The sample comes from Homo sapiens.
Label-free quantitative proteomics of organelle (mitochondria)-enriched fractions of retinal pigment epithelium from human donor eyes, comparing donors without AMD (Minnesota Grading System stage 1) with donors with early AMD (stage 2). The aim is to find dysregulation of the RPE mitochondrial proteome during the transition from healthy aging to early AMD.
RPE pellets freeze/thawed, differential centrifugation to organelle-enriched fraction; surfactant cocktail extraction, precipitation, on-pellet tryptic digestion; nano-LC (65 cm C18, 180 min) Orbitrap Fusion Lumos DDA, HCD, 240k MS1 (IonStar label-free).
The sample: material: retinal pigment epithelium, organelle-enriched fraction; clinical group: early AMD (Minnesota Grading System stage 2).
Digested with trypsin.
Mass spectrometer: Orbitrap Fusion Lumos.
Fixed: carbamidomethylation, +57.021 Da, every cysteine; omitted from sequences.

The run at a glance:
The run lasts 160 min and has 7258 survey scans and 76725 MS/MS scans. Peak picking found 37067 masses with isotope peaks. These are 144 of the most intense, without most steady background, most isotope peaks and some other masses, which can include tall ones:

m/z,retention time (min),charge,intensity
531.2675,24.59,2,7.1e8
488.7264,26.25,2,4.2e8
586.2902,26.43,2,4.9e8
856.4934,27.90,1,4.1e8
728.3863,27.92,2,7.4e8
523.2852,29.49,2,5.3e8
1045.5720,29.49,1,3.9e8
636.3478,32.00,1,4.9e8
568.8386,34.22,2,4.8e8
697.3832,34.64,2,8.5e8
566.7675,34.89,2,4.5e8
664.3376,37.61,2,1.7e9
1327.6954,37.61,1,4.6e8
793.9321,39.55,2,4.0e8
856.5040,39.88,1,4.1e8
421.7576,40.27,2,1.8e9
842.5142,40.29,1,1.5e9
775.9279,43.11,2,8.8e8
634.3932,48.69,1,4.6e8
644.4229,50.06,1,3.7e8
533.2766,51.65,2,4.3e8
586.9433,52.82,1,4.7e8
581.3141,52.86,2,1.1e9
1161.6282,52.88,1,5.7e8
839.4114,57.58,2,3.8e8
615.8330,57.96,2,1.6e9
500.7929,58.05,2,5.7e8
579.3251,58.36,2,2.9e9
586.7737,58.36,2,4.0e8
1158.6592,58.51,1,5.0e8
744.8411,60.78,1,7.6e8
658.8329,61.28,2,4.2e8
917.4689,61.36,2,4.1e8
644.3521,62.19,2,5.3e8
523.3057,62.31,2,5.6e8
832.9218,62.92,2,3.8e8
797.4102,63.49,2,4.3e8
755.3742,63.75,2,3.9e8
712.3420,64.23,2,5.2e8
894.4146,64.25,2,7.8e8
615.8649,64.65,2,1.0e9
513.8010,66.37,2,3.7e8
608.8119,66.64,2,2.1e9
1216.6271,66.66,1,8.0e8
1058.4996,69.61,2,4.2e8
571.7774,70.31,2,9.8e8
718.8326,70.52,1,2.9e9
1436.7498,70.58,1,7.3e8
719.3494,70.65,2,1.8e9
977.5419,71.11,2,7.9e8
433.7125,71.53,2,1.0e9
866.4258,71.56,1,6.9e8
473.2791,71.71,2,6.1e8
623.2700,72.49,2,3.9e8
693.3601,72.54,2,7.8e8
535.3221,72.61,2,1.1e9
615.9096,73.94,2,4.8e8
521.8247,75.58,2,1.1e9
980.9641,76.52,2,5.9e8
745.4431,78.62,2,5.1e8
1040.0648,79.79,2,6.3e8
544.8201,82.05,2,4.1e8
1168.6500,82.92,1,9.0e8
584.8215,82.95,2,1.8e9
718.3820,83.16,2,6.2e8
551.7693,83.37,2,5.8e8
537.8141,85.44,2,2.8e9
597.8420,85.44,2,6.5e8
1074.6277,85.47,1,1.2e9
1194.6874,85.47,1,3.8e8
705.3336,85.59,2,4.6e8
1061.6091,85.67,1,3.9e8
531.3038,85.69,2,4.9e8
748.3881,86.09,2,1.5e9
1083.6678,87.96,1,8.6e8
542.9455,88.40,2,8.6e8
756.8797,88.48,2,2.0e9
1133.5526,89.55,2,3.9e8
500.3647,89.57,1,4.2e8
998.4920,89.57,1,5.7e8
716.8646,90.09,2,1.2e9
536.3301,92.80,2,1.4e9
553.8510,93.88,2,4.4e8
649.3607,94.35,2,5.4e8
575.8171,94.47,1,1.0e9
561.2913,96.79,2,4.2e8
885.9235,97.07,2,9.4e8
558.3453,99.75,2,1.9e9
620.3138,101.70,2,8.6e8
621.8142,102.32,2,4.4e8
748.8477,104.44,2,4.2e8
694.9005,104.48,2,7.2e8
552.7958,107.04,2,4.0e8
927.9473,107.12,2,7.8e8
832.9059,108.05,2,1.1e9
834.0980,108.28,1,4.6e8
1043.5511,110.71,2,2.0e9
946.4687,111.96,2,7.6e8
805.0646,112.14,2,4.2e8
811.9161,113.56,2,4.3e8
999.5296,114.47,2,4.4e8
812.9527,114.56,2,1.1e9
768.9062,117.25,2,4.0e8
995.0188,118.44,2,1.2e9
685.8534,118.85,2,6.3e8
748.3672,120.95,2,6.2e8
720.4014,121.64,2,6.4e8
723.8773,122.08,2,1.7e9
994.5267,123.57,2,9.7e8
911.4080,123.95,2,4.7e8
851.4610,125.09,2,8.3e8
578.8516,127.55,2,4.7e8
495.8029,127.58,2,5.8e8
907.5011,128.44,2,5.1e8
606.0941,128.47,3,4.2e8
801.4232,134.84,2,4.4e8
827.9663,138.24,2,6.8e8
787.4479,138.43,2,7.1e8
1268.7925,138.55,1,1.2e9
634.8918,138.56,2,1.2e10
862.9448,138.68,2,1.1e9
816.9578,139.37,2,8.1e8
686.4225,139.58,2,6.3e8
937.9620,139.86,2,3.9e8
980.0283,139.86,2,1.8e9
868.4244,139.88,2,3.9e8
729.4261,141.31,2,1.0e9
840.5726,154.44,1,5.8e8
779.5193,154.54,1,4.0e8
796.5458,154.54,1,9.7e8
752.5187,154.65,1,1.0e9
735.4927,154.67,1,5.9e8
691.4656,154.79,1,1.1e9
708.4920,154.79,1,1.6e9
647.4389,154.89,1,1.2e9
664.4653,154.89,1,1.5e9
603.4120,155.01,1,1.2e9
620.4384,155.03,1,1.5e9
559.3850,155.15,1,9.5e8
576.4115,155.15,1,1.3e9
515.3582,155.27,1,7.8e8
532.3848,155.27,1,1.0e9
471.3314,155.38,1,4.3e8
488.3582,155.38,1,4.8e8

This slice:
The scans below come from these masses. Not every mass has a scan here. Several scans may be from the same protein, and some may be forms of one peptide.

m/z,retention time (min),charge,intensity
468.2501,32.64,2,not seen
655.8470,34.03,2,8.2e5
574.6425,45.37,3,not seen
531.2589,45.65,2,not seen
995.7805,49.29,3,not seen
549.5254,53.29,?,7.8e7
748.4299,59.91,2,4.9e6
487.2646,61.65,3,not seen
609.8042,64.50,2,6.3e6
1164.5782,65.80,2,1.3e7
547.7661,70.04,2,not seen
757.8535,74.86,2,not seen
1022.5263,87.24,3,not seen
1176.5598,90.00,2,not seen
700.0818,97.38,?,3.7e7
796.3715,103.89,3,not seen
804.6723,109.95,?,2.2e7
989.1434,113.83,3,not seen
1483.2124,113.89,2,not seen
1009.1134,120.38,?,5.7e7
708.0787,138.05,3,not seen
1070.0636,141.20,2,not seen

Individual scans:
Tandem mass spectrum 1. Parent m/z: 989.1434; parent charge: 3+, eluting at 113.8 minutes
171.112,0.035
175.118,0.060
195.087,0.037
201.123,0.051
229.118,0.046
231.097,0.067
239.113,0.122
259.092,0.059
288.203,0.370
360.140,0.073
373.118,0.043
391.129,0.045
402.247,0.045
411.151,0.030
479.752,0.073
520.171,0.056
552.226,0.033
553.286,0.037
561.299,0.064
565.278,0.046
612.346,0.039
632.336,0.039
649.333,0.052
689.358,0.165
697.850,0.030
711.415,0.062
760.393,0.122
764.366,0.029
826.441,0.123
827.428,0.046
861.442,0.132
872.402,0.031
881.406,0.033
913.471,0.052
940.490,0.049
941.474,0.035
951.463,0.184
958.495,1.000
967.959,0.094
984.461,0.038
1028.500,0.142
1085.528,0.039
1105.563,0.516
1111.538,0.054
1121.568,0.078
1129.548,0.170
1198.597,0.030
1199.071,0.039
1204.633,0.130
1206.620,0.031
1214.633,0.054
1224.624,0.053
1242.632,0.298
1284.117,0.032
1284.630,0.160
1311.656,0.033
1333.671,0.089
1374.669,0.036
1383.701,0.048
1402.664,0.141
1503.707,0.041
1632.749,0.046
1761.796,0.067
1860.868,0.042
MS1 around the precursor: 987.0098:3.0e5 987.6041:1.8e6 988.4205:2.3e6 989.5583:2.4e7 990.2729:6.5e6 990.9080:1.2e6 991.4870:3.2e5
Putative peptide: DLLNRVDSDTLCTEEVFPTAGAGTDLR
How sure: very high, 99%
Fragment matches:
175.118: y1
201.123: a2
229.118: b2
231.097: TE internal
259.092: EE internal
288.203: y2
360.140: TEE internal
373.118: CTE-H2O internal
391.129: CTE internal
479.752: y10++
520.171: CTEE internal
553.286: y11++
561.299: y5
565.278: b10++
612.346: b5
632.336: y6
689.358: y7
711.415: b6
760.393: y8
826.441: b7
861.442: y9
872.402: b15-H2O++
881.406: b15++
913.471: b8
940.490: y10-H2O
941.474: y10-NH3
958.495: y10
1028.500: b9
1105.563: y11
1111.538: b10-H2O
1129.548: b10
1204.633: y12
1214.633: a11
1224.624: b11-H2O
1242.632: b11
1333.671: y13
1374.669: a12
1402.664: b12
1503.707: b13
1632.749: b14
1761.796: b15
1860.868: b16
Looks chimeric with: THSDSKPYGPMSVGLDFSLPGMEHVYGIPEHADNLR/4 at m/z 989.22, with b2 239.113, y3 402.247, y8 951.463, y10 1121.568, y11 1284.630, y12 1383.701

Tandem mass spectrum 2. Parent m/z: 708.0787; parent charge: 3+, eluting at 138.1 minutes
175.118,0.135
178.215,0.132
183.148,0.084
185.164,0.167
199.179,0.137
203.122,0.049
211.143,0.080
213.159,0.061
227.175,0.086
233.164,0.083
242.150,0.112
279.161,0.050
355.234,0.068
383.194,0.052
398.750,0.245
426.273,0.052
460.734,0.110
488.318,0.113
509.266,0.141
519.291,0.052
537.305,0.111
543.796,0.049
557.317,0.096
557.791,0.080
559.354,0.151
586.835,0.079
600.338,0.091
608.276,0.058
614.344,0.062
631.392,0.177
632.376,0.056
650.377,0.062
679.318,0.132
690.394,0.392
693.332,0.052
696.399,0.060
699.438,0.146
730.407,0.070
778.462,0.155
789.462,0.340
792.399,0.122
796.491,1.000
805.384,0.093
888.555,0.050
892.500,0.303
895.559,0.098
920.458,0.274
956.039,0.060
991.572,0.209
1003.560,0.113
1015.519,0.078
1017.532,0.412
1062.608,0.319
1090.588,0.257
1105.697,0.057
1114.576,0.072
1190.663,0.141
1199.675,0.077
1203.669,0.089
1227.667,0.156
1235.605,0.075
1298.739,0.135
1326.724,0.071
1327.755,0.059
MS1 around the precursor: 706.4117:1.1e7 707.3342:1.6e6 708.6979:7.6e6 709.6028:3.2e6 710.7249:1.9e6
Putative peptide: LVNQQLLADPLVPPQLTIK plus a sodium ion in place of a proton (+21.982 Da), site not determined
How sure: low, 40%
Fragment matches:
185.164: a2
213.159: b2
355.234: QLL internal
398.750: y7++
426.273: QLLA internal
537.305: PPQLT internal
632.376: PLVPPQ internal
696.399: b6
699.438: y6
796.491: y7
895.559: y8
1017.532: b9
1105.697: y10
1114.576: b10
1199.675: a11
1227.667: b11
1298.739: a12
1326.724: b12

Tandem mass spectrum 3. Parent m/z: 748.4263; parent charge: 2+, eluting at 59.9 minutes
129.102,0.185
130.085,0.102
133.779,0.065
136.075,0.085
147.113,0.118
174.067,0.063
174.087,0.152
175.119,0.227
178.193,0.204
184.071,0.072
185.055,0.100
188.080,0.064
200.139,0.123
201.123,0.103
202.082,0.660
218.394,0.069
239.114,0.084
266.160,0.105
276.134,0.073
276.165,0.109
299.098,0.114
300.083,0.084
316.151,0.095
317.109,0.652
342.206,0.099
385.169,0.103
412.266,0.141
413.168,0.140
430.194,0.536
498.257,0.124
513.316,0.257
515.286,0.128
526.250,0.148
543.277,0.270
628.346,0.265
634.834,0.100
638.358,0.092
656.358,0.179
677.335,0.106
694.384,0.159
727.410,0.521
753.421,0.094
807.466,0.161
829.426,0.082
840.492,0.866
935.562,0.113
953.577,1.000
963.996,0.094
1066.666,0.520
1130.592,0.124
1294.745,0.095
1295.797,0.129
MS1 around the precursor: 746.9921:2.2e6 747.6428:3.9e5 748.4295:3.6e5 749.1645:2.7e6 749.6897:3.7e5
Putative peptide: NSDLLLLVDTHKK
How sure: very high, 99%
Fragment matches:
129.102: y1-H2O
130.085: y1-NH3
147.113: y1
174.087: a2
184.071: b2-H2O
185.055: b2-NH3
202.082: b2
239.114: TH internal
266.160: HK internal
299.098: b3-H2O
300.083: b3-NH3
316.151: SDL internal
317.109: b3
412.266: y3
413.168: b4-NH3
430.194: b4
513.316: y4
515.286: a5
526.250: b5-NH3
543.277: b5
628.346: y5
656.358: b6
727.410: y6
840.492: y7
935.562: y8-H2O
953.577: y8
1066.666: y9

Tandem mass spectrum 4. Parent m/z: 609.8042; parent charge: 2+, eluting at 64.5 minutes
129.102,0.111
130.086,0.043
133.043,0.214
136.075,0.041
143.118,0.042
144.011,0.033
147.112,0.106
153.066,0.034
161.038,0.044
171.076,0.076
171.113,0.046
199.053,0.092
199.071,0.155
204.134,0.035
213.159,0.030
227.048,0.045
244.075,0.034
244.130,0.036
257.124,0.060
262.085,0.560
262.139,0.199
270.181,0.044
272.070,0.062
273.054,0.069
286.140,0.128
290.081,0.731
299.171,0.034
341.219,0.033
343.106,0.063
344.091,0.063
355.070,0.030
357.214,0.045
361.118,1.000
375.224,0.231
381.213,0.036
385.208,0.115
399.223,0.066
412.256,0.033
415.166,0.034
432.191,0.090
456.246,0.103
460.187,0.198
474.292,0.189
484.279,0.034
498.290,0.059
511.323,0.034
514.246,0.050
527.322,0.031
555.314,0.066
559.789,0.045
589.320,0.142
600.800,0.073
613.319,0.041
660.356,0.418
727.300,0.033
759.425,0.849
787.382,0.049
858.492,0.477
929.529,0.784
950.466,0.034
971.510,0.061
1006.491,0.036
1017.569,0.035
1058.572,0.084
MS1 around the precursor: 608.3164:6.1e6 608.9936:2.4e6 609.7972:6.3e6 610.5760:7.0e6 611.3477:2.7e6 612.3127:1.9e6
Putative peptide: CEAVVADVLDK
How sure: very high, 99%
Fragment matches:
129.102: y1-H2O
130.086: y1-NH3
133.043: a1
143.118: AV-CO internal
147.112: y1
171.113: AV internal
213.159: VL internal
244.130: y2-H2O
262.085: a2
262.139: y2
270.181: AVV internal
272.070: b2-H2O
286.140: VAD internal
290.081: b2
341.219: AVVA internal
343.106: b3-H2O
357.214: y3-H2O
361.118: b3
375.224: y3
385.208: VVAD internal
399.223: EAVV internal
432.191: a4
460.187: b4
474.292: y4
589.320: y5
600.800: p-H2O++
660.356: y6
759.425: y7
858.492: y8
929.529: y9
1058.572: y10

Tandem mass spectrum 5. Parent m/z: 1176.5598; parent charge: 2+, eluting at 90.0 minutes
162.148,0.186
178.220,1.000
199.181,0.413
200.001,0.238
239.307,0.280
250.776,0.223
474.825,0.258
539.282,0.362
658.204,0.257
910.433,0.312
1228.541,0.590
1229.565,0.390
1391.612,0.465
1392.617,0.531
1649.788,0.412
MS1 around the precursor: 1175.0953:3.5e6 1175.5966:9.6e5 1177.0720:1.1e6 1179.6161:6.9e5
Putative peptide: IIMTSSASGIYGNFGQAN[Deamidated]YSAAK
How sure: low, 55%
Fragment matches:
199.181: a2
539.282: y5
910.433: y9
1228.541: y12
1391.612: y13
1392.617: y13 isotope

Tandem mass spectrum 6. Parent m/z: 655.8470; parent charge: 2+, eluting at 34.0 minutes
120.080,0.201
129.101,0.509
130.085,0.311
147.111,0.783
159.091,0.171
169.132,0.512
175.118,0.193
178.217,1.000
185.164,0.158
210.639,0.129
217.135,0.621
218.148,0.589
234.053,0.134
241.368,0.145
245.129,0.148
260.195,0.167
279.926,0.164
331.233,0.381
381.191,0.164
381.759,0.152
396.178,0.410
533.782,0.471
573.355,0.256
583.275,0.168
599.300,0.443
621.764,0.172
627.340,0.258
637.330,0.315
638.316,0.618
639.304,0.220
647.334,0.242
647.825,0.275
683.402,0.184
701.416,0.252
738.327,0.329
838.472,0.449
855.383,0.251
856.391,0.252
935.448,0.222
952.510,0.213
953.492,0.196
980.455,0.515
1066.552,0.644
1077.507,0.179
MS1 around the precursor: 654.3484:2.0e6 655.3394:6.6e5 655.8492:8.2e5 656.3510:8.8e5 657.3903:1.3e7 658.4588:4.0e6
Putative peptide: LMNNHQLELAK
How sure: very high, 99%
Fragment matches:
129.101: y1-H2O
130.085: y1-NH3
147.111: y1
217.135: a2
218.148: y2
245.129: b2
331.233: y3
533.782: y9++
573.355: y5
599.300: y10++
647.334: p-NH3++
683.402: y6-H2O
701.416: y6
738.327: b6
838.472: y7
952.510: y8
980.455: b8
1066.552: y9

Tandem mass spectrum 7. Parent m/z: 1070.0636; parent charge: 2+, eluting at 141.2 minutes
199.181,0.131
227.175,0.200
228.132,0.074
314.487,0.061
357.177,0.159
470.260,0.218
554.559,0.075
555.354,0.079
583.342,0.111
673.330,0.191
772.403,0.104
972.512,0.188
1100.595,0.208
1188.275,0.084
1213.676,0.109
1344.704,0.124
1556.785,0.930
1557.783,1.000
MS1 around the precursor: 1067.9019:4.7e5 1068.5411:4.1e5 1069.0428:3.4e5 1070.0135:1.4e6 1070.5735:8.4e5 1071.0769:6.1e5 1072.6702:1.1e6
Putative peptide: LLENIPDMLQSLVGQQNAR
How sure: very high, 99%
Fragment matches:
199.181: a2
227.175: b2
228.132: NI internal
357.177: LEN internal
470.260: b4
583.342: b5
673.330: y6
772.403: y7
972.512: y9
1100.595: y10
1213.676: y11
1344.704: y12
1556.785: y14
1557.783: y14 isotope

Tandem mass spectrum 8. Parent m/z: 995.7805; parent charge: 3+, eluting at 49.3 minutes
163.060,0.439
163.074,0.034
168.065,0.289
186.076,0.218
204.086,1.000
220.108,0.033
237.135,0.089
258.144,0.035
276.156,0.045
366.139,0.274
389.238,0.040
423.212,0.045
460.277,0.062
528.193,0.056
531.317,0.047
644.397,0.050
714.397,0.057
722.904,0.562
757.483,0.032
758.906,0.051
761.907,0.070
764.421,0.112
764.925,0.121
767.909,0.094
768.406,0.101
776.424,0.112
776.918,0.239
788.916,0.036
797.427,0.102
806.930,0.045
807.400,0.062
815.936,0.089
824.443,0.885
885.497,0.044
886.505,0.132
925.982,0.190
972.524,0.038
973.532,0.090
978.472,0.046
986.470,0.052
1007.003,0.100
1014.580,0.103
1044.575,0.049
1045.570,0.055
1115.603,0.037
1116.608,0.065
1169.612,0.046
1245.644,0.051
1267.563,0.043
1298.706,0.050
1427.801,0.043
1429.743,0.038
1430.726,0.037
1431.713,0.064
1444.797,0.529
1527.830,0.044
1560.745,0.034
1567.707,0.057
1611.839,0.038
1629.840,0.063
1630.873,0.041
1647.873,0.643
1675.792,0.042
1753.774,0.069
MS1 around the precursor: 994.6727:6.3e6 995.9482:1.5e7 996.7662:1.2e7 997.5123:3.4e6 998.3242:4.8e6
Putative peptide: N[Glycan:HexNAc2Hex7]STKQEILAALEK
How sure: high, 90%
Fragment matches:
168.065: oxonium HexNAc-2H2O
186.076: oxonium HexNAc-H2O
204.086: oxonium HexNAc
258.144: y2-H2O
276.156: y2
366.139: oxonium HexHexNAc
389.238: y3
460.277: y4
528.193: oxonium Hex2HexNAc
531.317: y5
644.397: y6
722.904: Y0++
757.483: y7
824.443: Y1++
925.982: Y2++
1007.003: Y3++
1014.580: y9
1298.706: b12
1444.797: Y0
1647.873: Y1

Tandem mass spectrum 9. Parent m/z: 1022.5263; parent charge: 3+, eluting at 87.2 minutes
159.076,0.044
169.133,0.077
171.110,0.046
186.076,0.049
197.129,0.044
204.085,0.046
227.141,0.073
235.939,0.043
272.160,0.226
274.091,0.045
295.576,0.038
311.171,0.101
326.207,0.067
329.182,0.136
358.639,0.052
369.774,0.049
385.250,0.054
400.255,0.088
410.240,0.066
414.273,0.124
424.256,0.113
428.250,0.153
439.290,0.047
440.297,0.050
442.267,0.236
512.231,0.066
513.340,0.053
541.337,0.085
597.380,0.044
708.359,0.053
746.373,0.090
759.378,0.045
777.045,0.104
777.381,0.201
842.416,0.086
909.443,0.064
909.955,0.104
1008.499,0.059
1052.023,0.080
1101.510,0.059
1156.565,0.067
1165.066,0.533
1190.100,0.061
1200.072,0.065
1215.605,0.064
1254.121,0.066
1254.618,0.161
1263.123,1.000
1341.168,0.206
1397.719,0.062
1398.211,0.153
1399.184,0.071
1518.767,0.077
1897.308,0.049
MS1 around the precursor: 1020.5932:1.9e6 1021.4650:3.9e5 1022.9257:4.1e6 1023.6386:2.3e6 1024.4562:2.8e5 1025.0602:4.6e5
Putative peptide: SAILGVPVPEGLDKGDRPHAYFGPEASASK
How sure: high, 90%
Fragment matches:
159.076: b2
169.133: VP-CO internal
197.129: VP internal
272.160: b3
385.250: b4
414.273: a5
424.256: b5-H2O
442.267: b5
513.340: a6
541.337: b6
746.373: y8
759.378: y14++
909.443: y17++
1052.023: y20++
1156.565: y22-NH3++
1165.066: y22++
1254.121: y24-H2O++
1254.618: y24-NH3++
1263.123: y24++
1341.168: y26++
1397.719: y27++
1398.211: y27++ isotope

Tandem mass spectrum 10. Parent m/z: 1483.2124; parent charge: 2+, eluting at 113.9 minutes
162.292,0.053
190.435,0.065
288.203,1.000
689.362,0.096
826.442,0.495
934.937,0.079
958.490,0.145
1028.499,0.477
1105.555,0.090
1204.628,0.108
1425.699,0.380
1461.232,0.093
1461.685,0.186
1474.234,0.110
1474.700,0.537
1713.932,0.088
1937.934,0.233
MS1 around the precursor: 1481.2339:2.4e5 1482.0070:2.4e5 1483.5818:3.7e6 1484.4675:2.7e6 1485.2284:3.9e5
The same neutral mass as scan 1, in a different charge state and at about the same time. Recurring here: that scan's b7, b9, y2, y7, y10, y11 and y12.
Putative peptide: DLLNRVDSDTLCTEEVFPTAGAGTDLR
How sure: high, 90%
Fragment matches:
288.203: y2
689.362: y7
826.442: b7
958.490: y10
1028.499: b9
1105.555: y11
1204.628: y12
1425.699: y26++
1474.700: p-NH3++
1937.934: y18

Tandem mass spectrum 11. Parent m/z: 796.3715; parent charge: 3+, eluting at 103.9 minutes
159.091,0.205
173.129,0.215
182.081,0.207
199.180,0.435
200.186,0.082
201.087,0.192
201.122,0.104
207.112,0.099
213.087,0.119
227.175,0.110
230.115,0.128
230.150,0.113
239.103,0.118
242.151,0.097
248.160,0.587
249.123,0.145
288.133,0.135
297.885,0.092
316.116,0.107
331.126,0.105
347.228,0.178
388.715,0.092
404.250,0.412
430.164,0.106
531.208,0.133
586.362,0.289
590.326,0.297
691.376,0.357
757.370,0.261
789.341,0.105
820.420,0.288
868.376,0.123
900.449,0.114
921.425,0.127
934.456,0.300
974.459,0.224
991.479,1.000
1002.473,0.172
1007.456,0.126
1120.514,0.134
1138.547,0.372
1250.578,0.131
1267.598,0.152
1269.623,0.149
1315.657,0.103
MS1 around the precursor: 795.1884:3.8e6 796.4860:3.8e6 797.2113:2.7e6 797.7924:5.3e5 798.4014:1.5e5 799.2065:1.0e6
Putative peptide: LITNDEAYAEEFGNETWGVTK
How sure: very high, 99%
Fragment matches:
159.091: imm W
173.129: VT-CO internal
199.180: a2
201.087: EA internal
201.122: VT internal
227.175: b2
230.150: y2-H2O
248.160: y2
288.133: TW internal
331.126: TND internal
347.228: y3
404.250: y4
590.326: y5
691.376: y6
757.370: b7
820.420: y7
934.456: y8
991.479: b9
1120.514: b10
1138.547: y10
1250.578: y11-NH3
1267.598: y11

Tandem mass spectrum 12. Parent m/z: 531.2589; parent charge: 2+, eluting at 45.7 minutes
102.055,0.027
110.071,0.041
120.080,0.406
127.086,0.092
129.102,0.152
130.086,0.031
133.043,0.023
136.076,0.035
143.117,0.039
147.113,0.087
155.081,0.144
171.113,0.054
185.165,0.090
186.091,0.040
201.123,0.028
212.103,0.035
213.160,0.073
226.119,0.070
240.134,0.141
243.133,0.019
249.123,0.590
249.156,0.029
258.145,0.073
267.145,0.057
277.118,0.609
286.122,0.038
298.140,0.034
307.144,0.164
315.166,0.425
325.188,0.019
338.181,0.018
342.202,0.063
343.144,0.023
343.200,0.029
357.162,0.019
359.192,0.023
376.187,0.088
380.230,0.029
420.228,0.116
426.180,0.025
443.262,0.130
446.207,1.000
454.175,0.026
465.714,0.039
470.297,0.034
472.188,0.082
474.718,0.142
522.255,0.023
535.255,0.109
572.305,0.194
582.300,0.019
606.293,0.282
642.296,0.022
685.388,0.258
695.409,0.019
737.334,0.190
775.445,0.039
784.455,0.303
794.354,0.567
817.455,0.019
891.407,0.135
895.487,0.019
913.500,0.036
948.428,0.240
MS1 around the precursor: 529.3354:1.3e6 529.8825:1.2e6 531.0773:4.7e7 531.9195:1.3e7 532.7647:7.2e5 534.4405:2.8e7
Putative peptide: LGPGMADICK
How sure: very high, 99%
Fragment matches:
127.086: GP-CO internal
129.102: y1-H2O
130.086: y1-NH3
133.043: imm C(cam)
143.117: a2
147.113: y1
155.081: GP internal
171.113: b2
212.103: GPG internal
286.122: PGM internal
307.144: y2
325.188: b4
343.144: GPGM internal
357.162: PGMA internal
420.228: y3
446.207: y8++
465.714: y9-H2O++
472.188: PGMAD internal
474.718: y9++
522.255: p-H2O++
535.255: y4
606.293: y5
642.296: b7
737.334: y6
794.354: y7
891.407: y8
948.428: y9

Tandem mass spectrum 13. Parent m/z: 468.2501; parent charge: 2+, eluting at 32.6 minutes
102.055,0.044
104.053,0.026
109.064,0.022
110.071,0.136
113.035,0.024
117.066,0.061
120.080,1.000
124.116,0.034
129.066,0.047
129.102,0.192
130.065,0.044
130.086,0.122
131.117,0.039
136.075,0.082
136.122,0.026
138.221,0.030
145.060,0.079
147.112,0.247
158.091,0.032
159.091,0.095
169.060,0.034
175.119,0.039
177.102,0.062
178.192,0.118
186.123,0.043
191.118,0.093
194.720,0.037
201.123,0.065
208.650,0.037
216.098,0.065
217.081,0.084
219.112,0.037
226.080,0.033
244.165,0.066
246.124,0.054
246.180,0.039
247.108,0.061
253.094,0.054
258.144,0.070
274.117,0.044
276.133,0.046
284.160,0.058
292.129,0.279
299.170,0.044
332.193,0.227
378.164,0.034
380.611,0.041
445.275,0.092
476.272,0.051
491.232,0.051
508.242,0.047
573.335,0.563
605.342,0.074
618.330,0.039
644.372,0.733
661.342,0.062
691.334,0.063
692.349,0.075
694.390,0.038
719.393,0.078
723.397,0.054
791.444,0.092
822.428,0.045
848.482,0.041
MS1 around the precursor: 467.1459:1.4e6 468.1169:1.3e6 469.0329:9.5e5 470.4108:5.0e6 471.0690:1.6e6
Putative peptide: SGFAGAIGQK
How sure: very high, 99%
Fragment matches:
117.066: a2
120.080: imm F
129.066: AG internal
129.102: y1-H2O
130.086: y1-NH3
145.060: b2
147.112: y1
191.118: FA-CO internal
219.112: FA internal
258.144: y2-NH3
274.117: b3-H2O
276.133: GFA internal
292.129: b3
299.170: IGQ internal
332.193: y3
445.275: y4
491.232: b6
573.335: y6
644.372: y7
791.444: y8

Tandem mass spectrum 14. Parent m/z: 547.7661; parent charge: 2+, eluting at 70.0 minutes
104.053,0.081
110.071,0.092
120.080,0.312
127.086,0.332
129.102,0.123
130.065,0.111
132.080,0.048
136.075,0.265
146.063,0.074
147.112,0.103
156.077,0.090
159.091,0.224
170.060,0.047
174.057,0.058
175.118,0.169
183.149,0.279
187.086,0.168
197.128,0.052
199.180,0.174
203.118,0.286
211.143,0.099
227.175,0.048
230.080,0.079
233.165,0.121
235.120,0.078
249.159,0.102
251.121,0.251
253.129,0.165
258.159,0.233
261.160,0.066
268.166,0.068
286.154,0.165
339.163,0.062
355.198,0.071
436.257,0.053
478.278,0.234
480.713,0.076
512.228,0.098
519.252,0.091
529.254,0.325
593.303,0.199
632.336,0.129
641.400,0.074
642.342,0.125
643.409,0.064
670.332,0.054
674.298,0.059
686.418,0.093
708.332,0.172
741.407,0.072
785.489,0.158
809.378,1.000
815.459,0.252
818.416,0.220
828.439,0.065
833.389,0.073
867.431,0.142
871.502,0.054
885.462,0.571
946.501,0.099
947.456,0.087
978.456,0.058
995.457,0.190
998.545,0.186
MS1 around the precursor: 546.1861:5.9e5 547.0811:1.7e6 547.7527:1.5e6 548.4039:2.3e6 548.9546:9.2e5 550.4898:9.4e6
Putative peptide: VWTDDFGVR
How sure: very high, 99%
Fragment matches:
120.080: imm F
159.091: imm W
175.118: y1
258.159: a2
286.154: b2
478.278: y4
593.303: y5
708.332: y6
809.378: y7
995.457: y8

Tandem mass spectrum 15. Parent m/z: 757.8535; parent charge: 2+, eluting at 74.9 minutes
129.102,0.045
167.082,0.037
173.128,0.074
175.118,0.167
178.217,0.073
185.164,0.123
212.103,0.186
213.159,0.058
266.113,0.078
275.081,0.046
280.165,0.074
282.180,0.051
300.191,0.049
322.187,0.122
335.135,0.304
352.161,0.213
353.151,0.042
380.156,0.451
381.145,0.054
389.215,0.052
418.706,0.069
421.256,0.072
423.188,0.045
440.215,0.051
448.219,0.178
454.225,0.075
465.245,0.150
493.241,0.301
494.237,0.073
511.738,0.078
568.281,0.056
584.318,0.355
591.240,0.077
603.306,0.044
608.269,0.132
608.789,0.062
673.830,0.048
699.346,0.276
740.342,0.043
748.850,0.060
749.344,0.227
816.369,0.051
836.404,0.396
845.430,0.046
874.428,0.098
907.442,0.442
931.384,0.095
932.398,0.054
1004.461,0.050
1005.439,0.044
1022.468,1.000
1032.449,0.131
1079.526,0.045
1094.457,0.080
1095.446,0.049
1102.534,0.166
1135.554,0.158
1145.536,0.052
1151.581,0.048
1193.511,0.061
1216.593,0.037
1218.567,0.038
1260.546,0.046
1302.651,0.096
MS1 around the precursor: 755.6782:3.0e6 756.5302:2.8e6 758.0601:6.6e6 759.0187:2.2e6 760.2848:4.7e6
Putative peptide: [Gln->pyro-Glu]-QGPNIDAHDYVFR
How sure: very high, 99%
Fragment matches:
175.118: y1
212.103: PN internal
266.113: b3
322.187: y2
352.161: a4
380.156: b4
418.706: y6++
421.256: y3
440.215: PNID internal
454.225: y7++
465.245: a5
493.241: b5
511.738: y8++
568.281: y9++
584.318: y4
591.240: b6-NH3
608.269: b6
673.830: y11++
699.346: y5
748.850: p-H2O++
749.344: p-NH3++
816.369: b8
836.404: y6
907.442: y7
931.384: b9
1004.461: y8-H2O
1005.439: y8-NH3
1022.468: y8
1094.457: b10
1135.554: y9
1193.511: b11
Looks chimeric with: LVSIGAEEIVDGNAK/2 at m/z 757.91, with b2 213.159, b3 300.191, y4 389.215, y6 603.306, y8 845.430, y11 1102.534, y13 1302.651

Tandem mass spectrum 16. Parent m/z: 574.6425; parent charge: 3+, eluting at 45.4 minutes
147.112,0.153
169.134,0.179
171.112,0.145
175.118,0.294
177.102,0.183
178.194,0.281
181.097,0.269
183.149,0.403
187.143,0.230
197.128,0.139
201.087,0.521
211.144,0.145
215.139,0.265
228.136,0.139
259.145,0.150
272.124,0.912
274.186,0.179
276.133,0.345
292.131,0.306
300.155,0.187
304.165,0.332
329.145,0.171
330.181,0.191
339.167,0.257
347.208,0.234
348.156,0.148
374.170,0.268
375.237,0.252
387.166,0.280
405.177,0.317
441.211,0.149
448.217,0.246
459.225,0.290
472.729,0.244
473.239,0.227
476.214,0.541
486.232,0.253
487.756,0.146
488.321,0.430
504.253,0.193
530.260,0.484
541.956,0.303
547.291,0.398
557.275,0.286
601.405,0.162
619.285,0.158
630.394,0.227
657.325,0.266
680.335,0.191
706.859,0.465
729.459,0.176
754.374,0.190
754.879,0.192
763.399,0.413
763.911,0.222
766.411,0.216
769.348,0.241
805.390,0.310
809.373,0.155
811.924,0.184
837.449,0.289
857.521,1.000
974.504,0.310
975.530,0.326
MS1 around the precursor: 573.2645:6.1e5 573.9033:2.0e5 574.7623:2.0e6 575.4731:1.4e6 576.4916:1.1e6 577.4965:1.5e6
Putative peptide: VPLVAMHHAYVVTER
How sure: very high, 99%
Fragment matches:
169.134: a2
175.118: y1
197.128: b2
304.165: y2
487.756: y8++
657.325: y11++
706.859: y12++
754.879: y13-NH3++
763.399: y13++
766.411: y6
811.924: y14++
837.449: y7
974.504: y8

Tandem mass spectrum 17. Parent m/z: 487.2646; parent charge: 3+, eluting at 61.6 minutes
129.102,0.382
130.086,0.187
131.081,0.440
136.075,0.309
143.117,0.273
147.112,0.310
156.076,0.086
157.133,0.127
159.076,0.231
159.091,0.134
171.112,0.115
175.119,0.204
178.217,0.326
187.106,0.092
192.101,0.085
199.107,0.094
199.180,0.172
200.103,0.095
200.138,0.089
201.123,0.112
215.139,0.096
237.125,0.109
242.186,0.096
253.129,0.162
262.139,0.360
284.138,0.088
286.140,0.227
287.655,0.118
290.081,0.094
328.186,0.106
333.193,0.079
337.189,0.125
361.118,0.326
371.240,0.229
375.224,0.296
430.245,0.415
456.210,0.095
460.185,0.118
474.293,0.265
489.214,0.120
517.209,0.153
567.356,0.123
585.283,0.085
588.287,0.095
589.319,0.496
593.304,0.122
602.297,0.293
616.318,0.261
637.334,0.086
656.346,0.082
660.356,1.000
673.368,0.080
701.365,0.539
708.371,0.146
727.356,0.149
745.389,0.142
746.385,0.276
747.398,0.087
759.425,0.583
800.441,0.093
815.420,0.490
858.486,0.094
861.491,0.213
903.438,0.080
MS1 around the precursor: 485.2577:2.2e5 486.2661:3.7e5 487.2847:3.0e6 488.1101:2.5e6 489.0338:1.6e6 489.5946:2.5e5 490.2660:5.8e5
Against scan 4, this peptide measures about 241.18 Da heavier. The peaks in common include scan 4's y1, y2, y3, y4, y5, y6, y7 and y8. Shifted by that mass: that scan's b3 to 602.297 (b5 here), b4 to 701.365 (b6 here).
Putative peptide: LKCEAVVADVLDK
How sure: very high, 99%
Fragment matches:
129.102: y1-H2O
130.086: y1-NH3
147.112: y1
242.186: b2
262.139: y2
286.140: VAD internal
328.186: DVL internal
361.118: CEA internal
375.224: y3
460.185: CEAV internal
474.293: y4
489.214: KCEA internal
589.319: y5
602.297: b5
660.356: y6
673.368: a6
701.365: b6
759.425: y7
800.441: b7
858.486: y8

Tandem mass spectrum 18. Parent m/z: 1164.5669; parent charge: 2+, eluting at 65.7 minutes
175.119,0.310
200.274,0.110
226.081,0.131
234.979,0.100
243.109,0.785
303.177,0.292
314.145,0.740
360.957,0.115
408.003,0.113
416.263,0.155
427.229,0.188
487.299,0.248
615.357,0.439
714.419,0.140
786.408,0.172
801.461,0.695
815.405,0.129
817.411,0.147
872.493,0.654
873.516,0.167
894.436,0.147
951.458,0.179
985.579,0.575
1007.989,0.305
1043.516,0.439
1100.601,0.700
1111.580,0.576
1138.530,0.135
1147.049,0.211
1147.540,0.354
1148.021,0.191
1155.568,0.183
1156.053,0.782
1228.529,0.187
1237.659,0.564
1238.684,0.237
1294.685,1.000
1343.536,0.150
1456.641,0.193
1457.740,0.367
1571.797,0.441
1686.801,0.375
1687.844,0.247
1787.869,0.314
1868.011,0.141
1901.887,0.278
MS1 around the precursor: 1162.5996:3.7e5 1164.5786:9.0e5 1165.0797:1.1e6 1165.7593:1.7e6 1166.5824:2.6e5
Putative peptide: NQALNTDNYGHDLASVQALQR
How sure: very high, 99%
Fragment matches:
175.119: y1
226.081: b2-NH3
243.109: b2
303.177: y2
314.145: b3
416.263: y3
427.229: b4
487.299: y4
615.357: y5
714.419: y6
786.408: y14++
801.461: y7
872.493: y8
894.436: y16++
951.458: y17++
985.579: y9
1007.989: y18++
1043.516: y19++
1100.601: y10
1155.568: p-H2O++
1156.053: p-NH3++
1228.529: b11
1237.659: y11
1294.685: y12
1456.641: b13
1457.740: y13
1571.797: y14
1686.801: y15
1787.869: y16
1901.887: y17

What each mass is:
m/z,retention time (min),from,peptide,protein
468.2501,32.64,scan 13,SGFAGAIGQK,HSD17B4
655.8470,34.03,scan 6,LMNNHQLELAK,ALG13 (or a close relative)
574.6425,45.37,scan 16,VPLVAMHHAYVVTER,SARDH
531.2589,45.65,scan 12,LGPGMADICK,PSAP
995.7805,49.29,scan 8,N[Glycan:HexNAc2Hex7]STKQEILAALEK,PSAP
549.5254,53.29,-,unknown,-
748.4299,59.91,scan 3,NSDLLLLVDTHKK,GOLM2
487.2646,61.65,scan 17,LKCEAVVADVLDK,HSD17B4
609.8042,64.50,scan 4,CEAVVADVLDK,HSD17B4
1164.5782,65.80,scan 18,NQALNTDNYGHDLASVQALQR,SPTAN1
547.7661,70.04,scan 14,VWTDDFGVR,SARDH
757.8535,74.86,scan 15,[Gln->pyro-Glu]-QGPNIDAHDYVFR,ST6GALNAC2
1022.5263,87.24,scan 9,SAILGVPVPEGLDKGDRPHAYFGPEASASK,ST6GALNAC2
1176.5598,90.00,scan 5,IIMTSSASGIYGNFGQAN[Deamidated]YSAAK (uncertain),"HSD17B4, if the peptide is right"
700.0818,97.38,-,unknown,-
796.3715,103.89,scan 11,LITNDEAYAEEFGNETWGVTK,CALR
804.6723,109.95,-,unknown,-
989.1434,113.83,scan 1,DLLNRVDSDTLCTEEVFPTAGAGTDLR,NDUFS1
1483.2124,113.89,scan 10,DLLNRVDSDTLCTEEVFPTAGAGTDLR,NDUFS1
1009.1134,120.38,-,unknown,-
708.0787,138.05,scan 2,LVNQQLLADPLVPPQLTIK with a sodium ion in place of a proton (+21.982 Da); the site is not settled (only a guess),"NDUFS1, if the peptide is right"
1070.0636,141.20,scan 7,LLENIPDMLQSLVGQQNAR,SNX25

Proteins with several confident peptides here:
- Scans 4, 13 and 17: 3 peptides of Peroxisomal multifunctional enzyme type 2 (HSD17B4, P51659). These scans cover residues 322-331 and 423-435 of its 736 residues. Scan 5 may belong here too.
- Scans 8 and 12: 2 peptides of Prosaposin (PSAP, P07602). These scans cover residues 233-242 and 426-438 of its 524 residues.
- Scans 9 and 15: 2 peptides of Alpha-N-acetylgalactosaminide alpha-2,6-sialyltransferase 2 (ST6GALNAC2, Q9UJ37). These scans cover residues 165-177 and 242-271 of its 374 residues.
- Scans 14 and 16: 2 peptides of Sarcosine dehydrogenase, mitochondrial (SARDH, Q9UL12). These scans cover residues 242-250 and 286-300 of its 918 residues.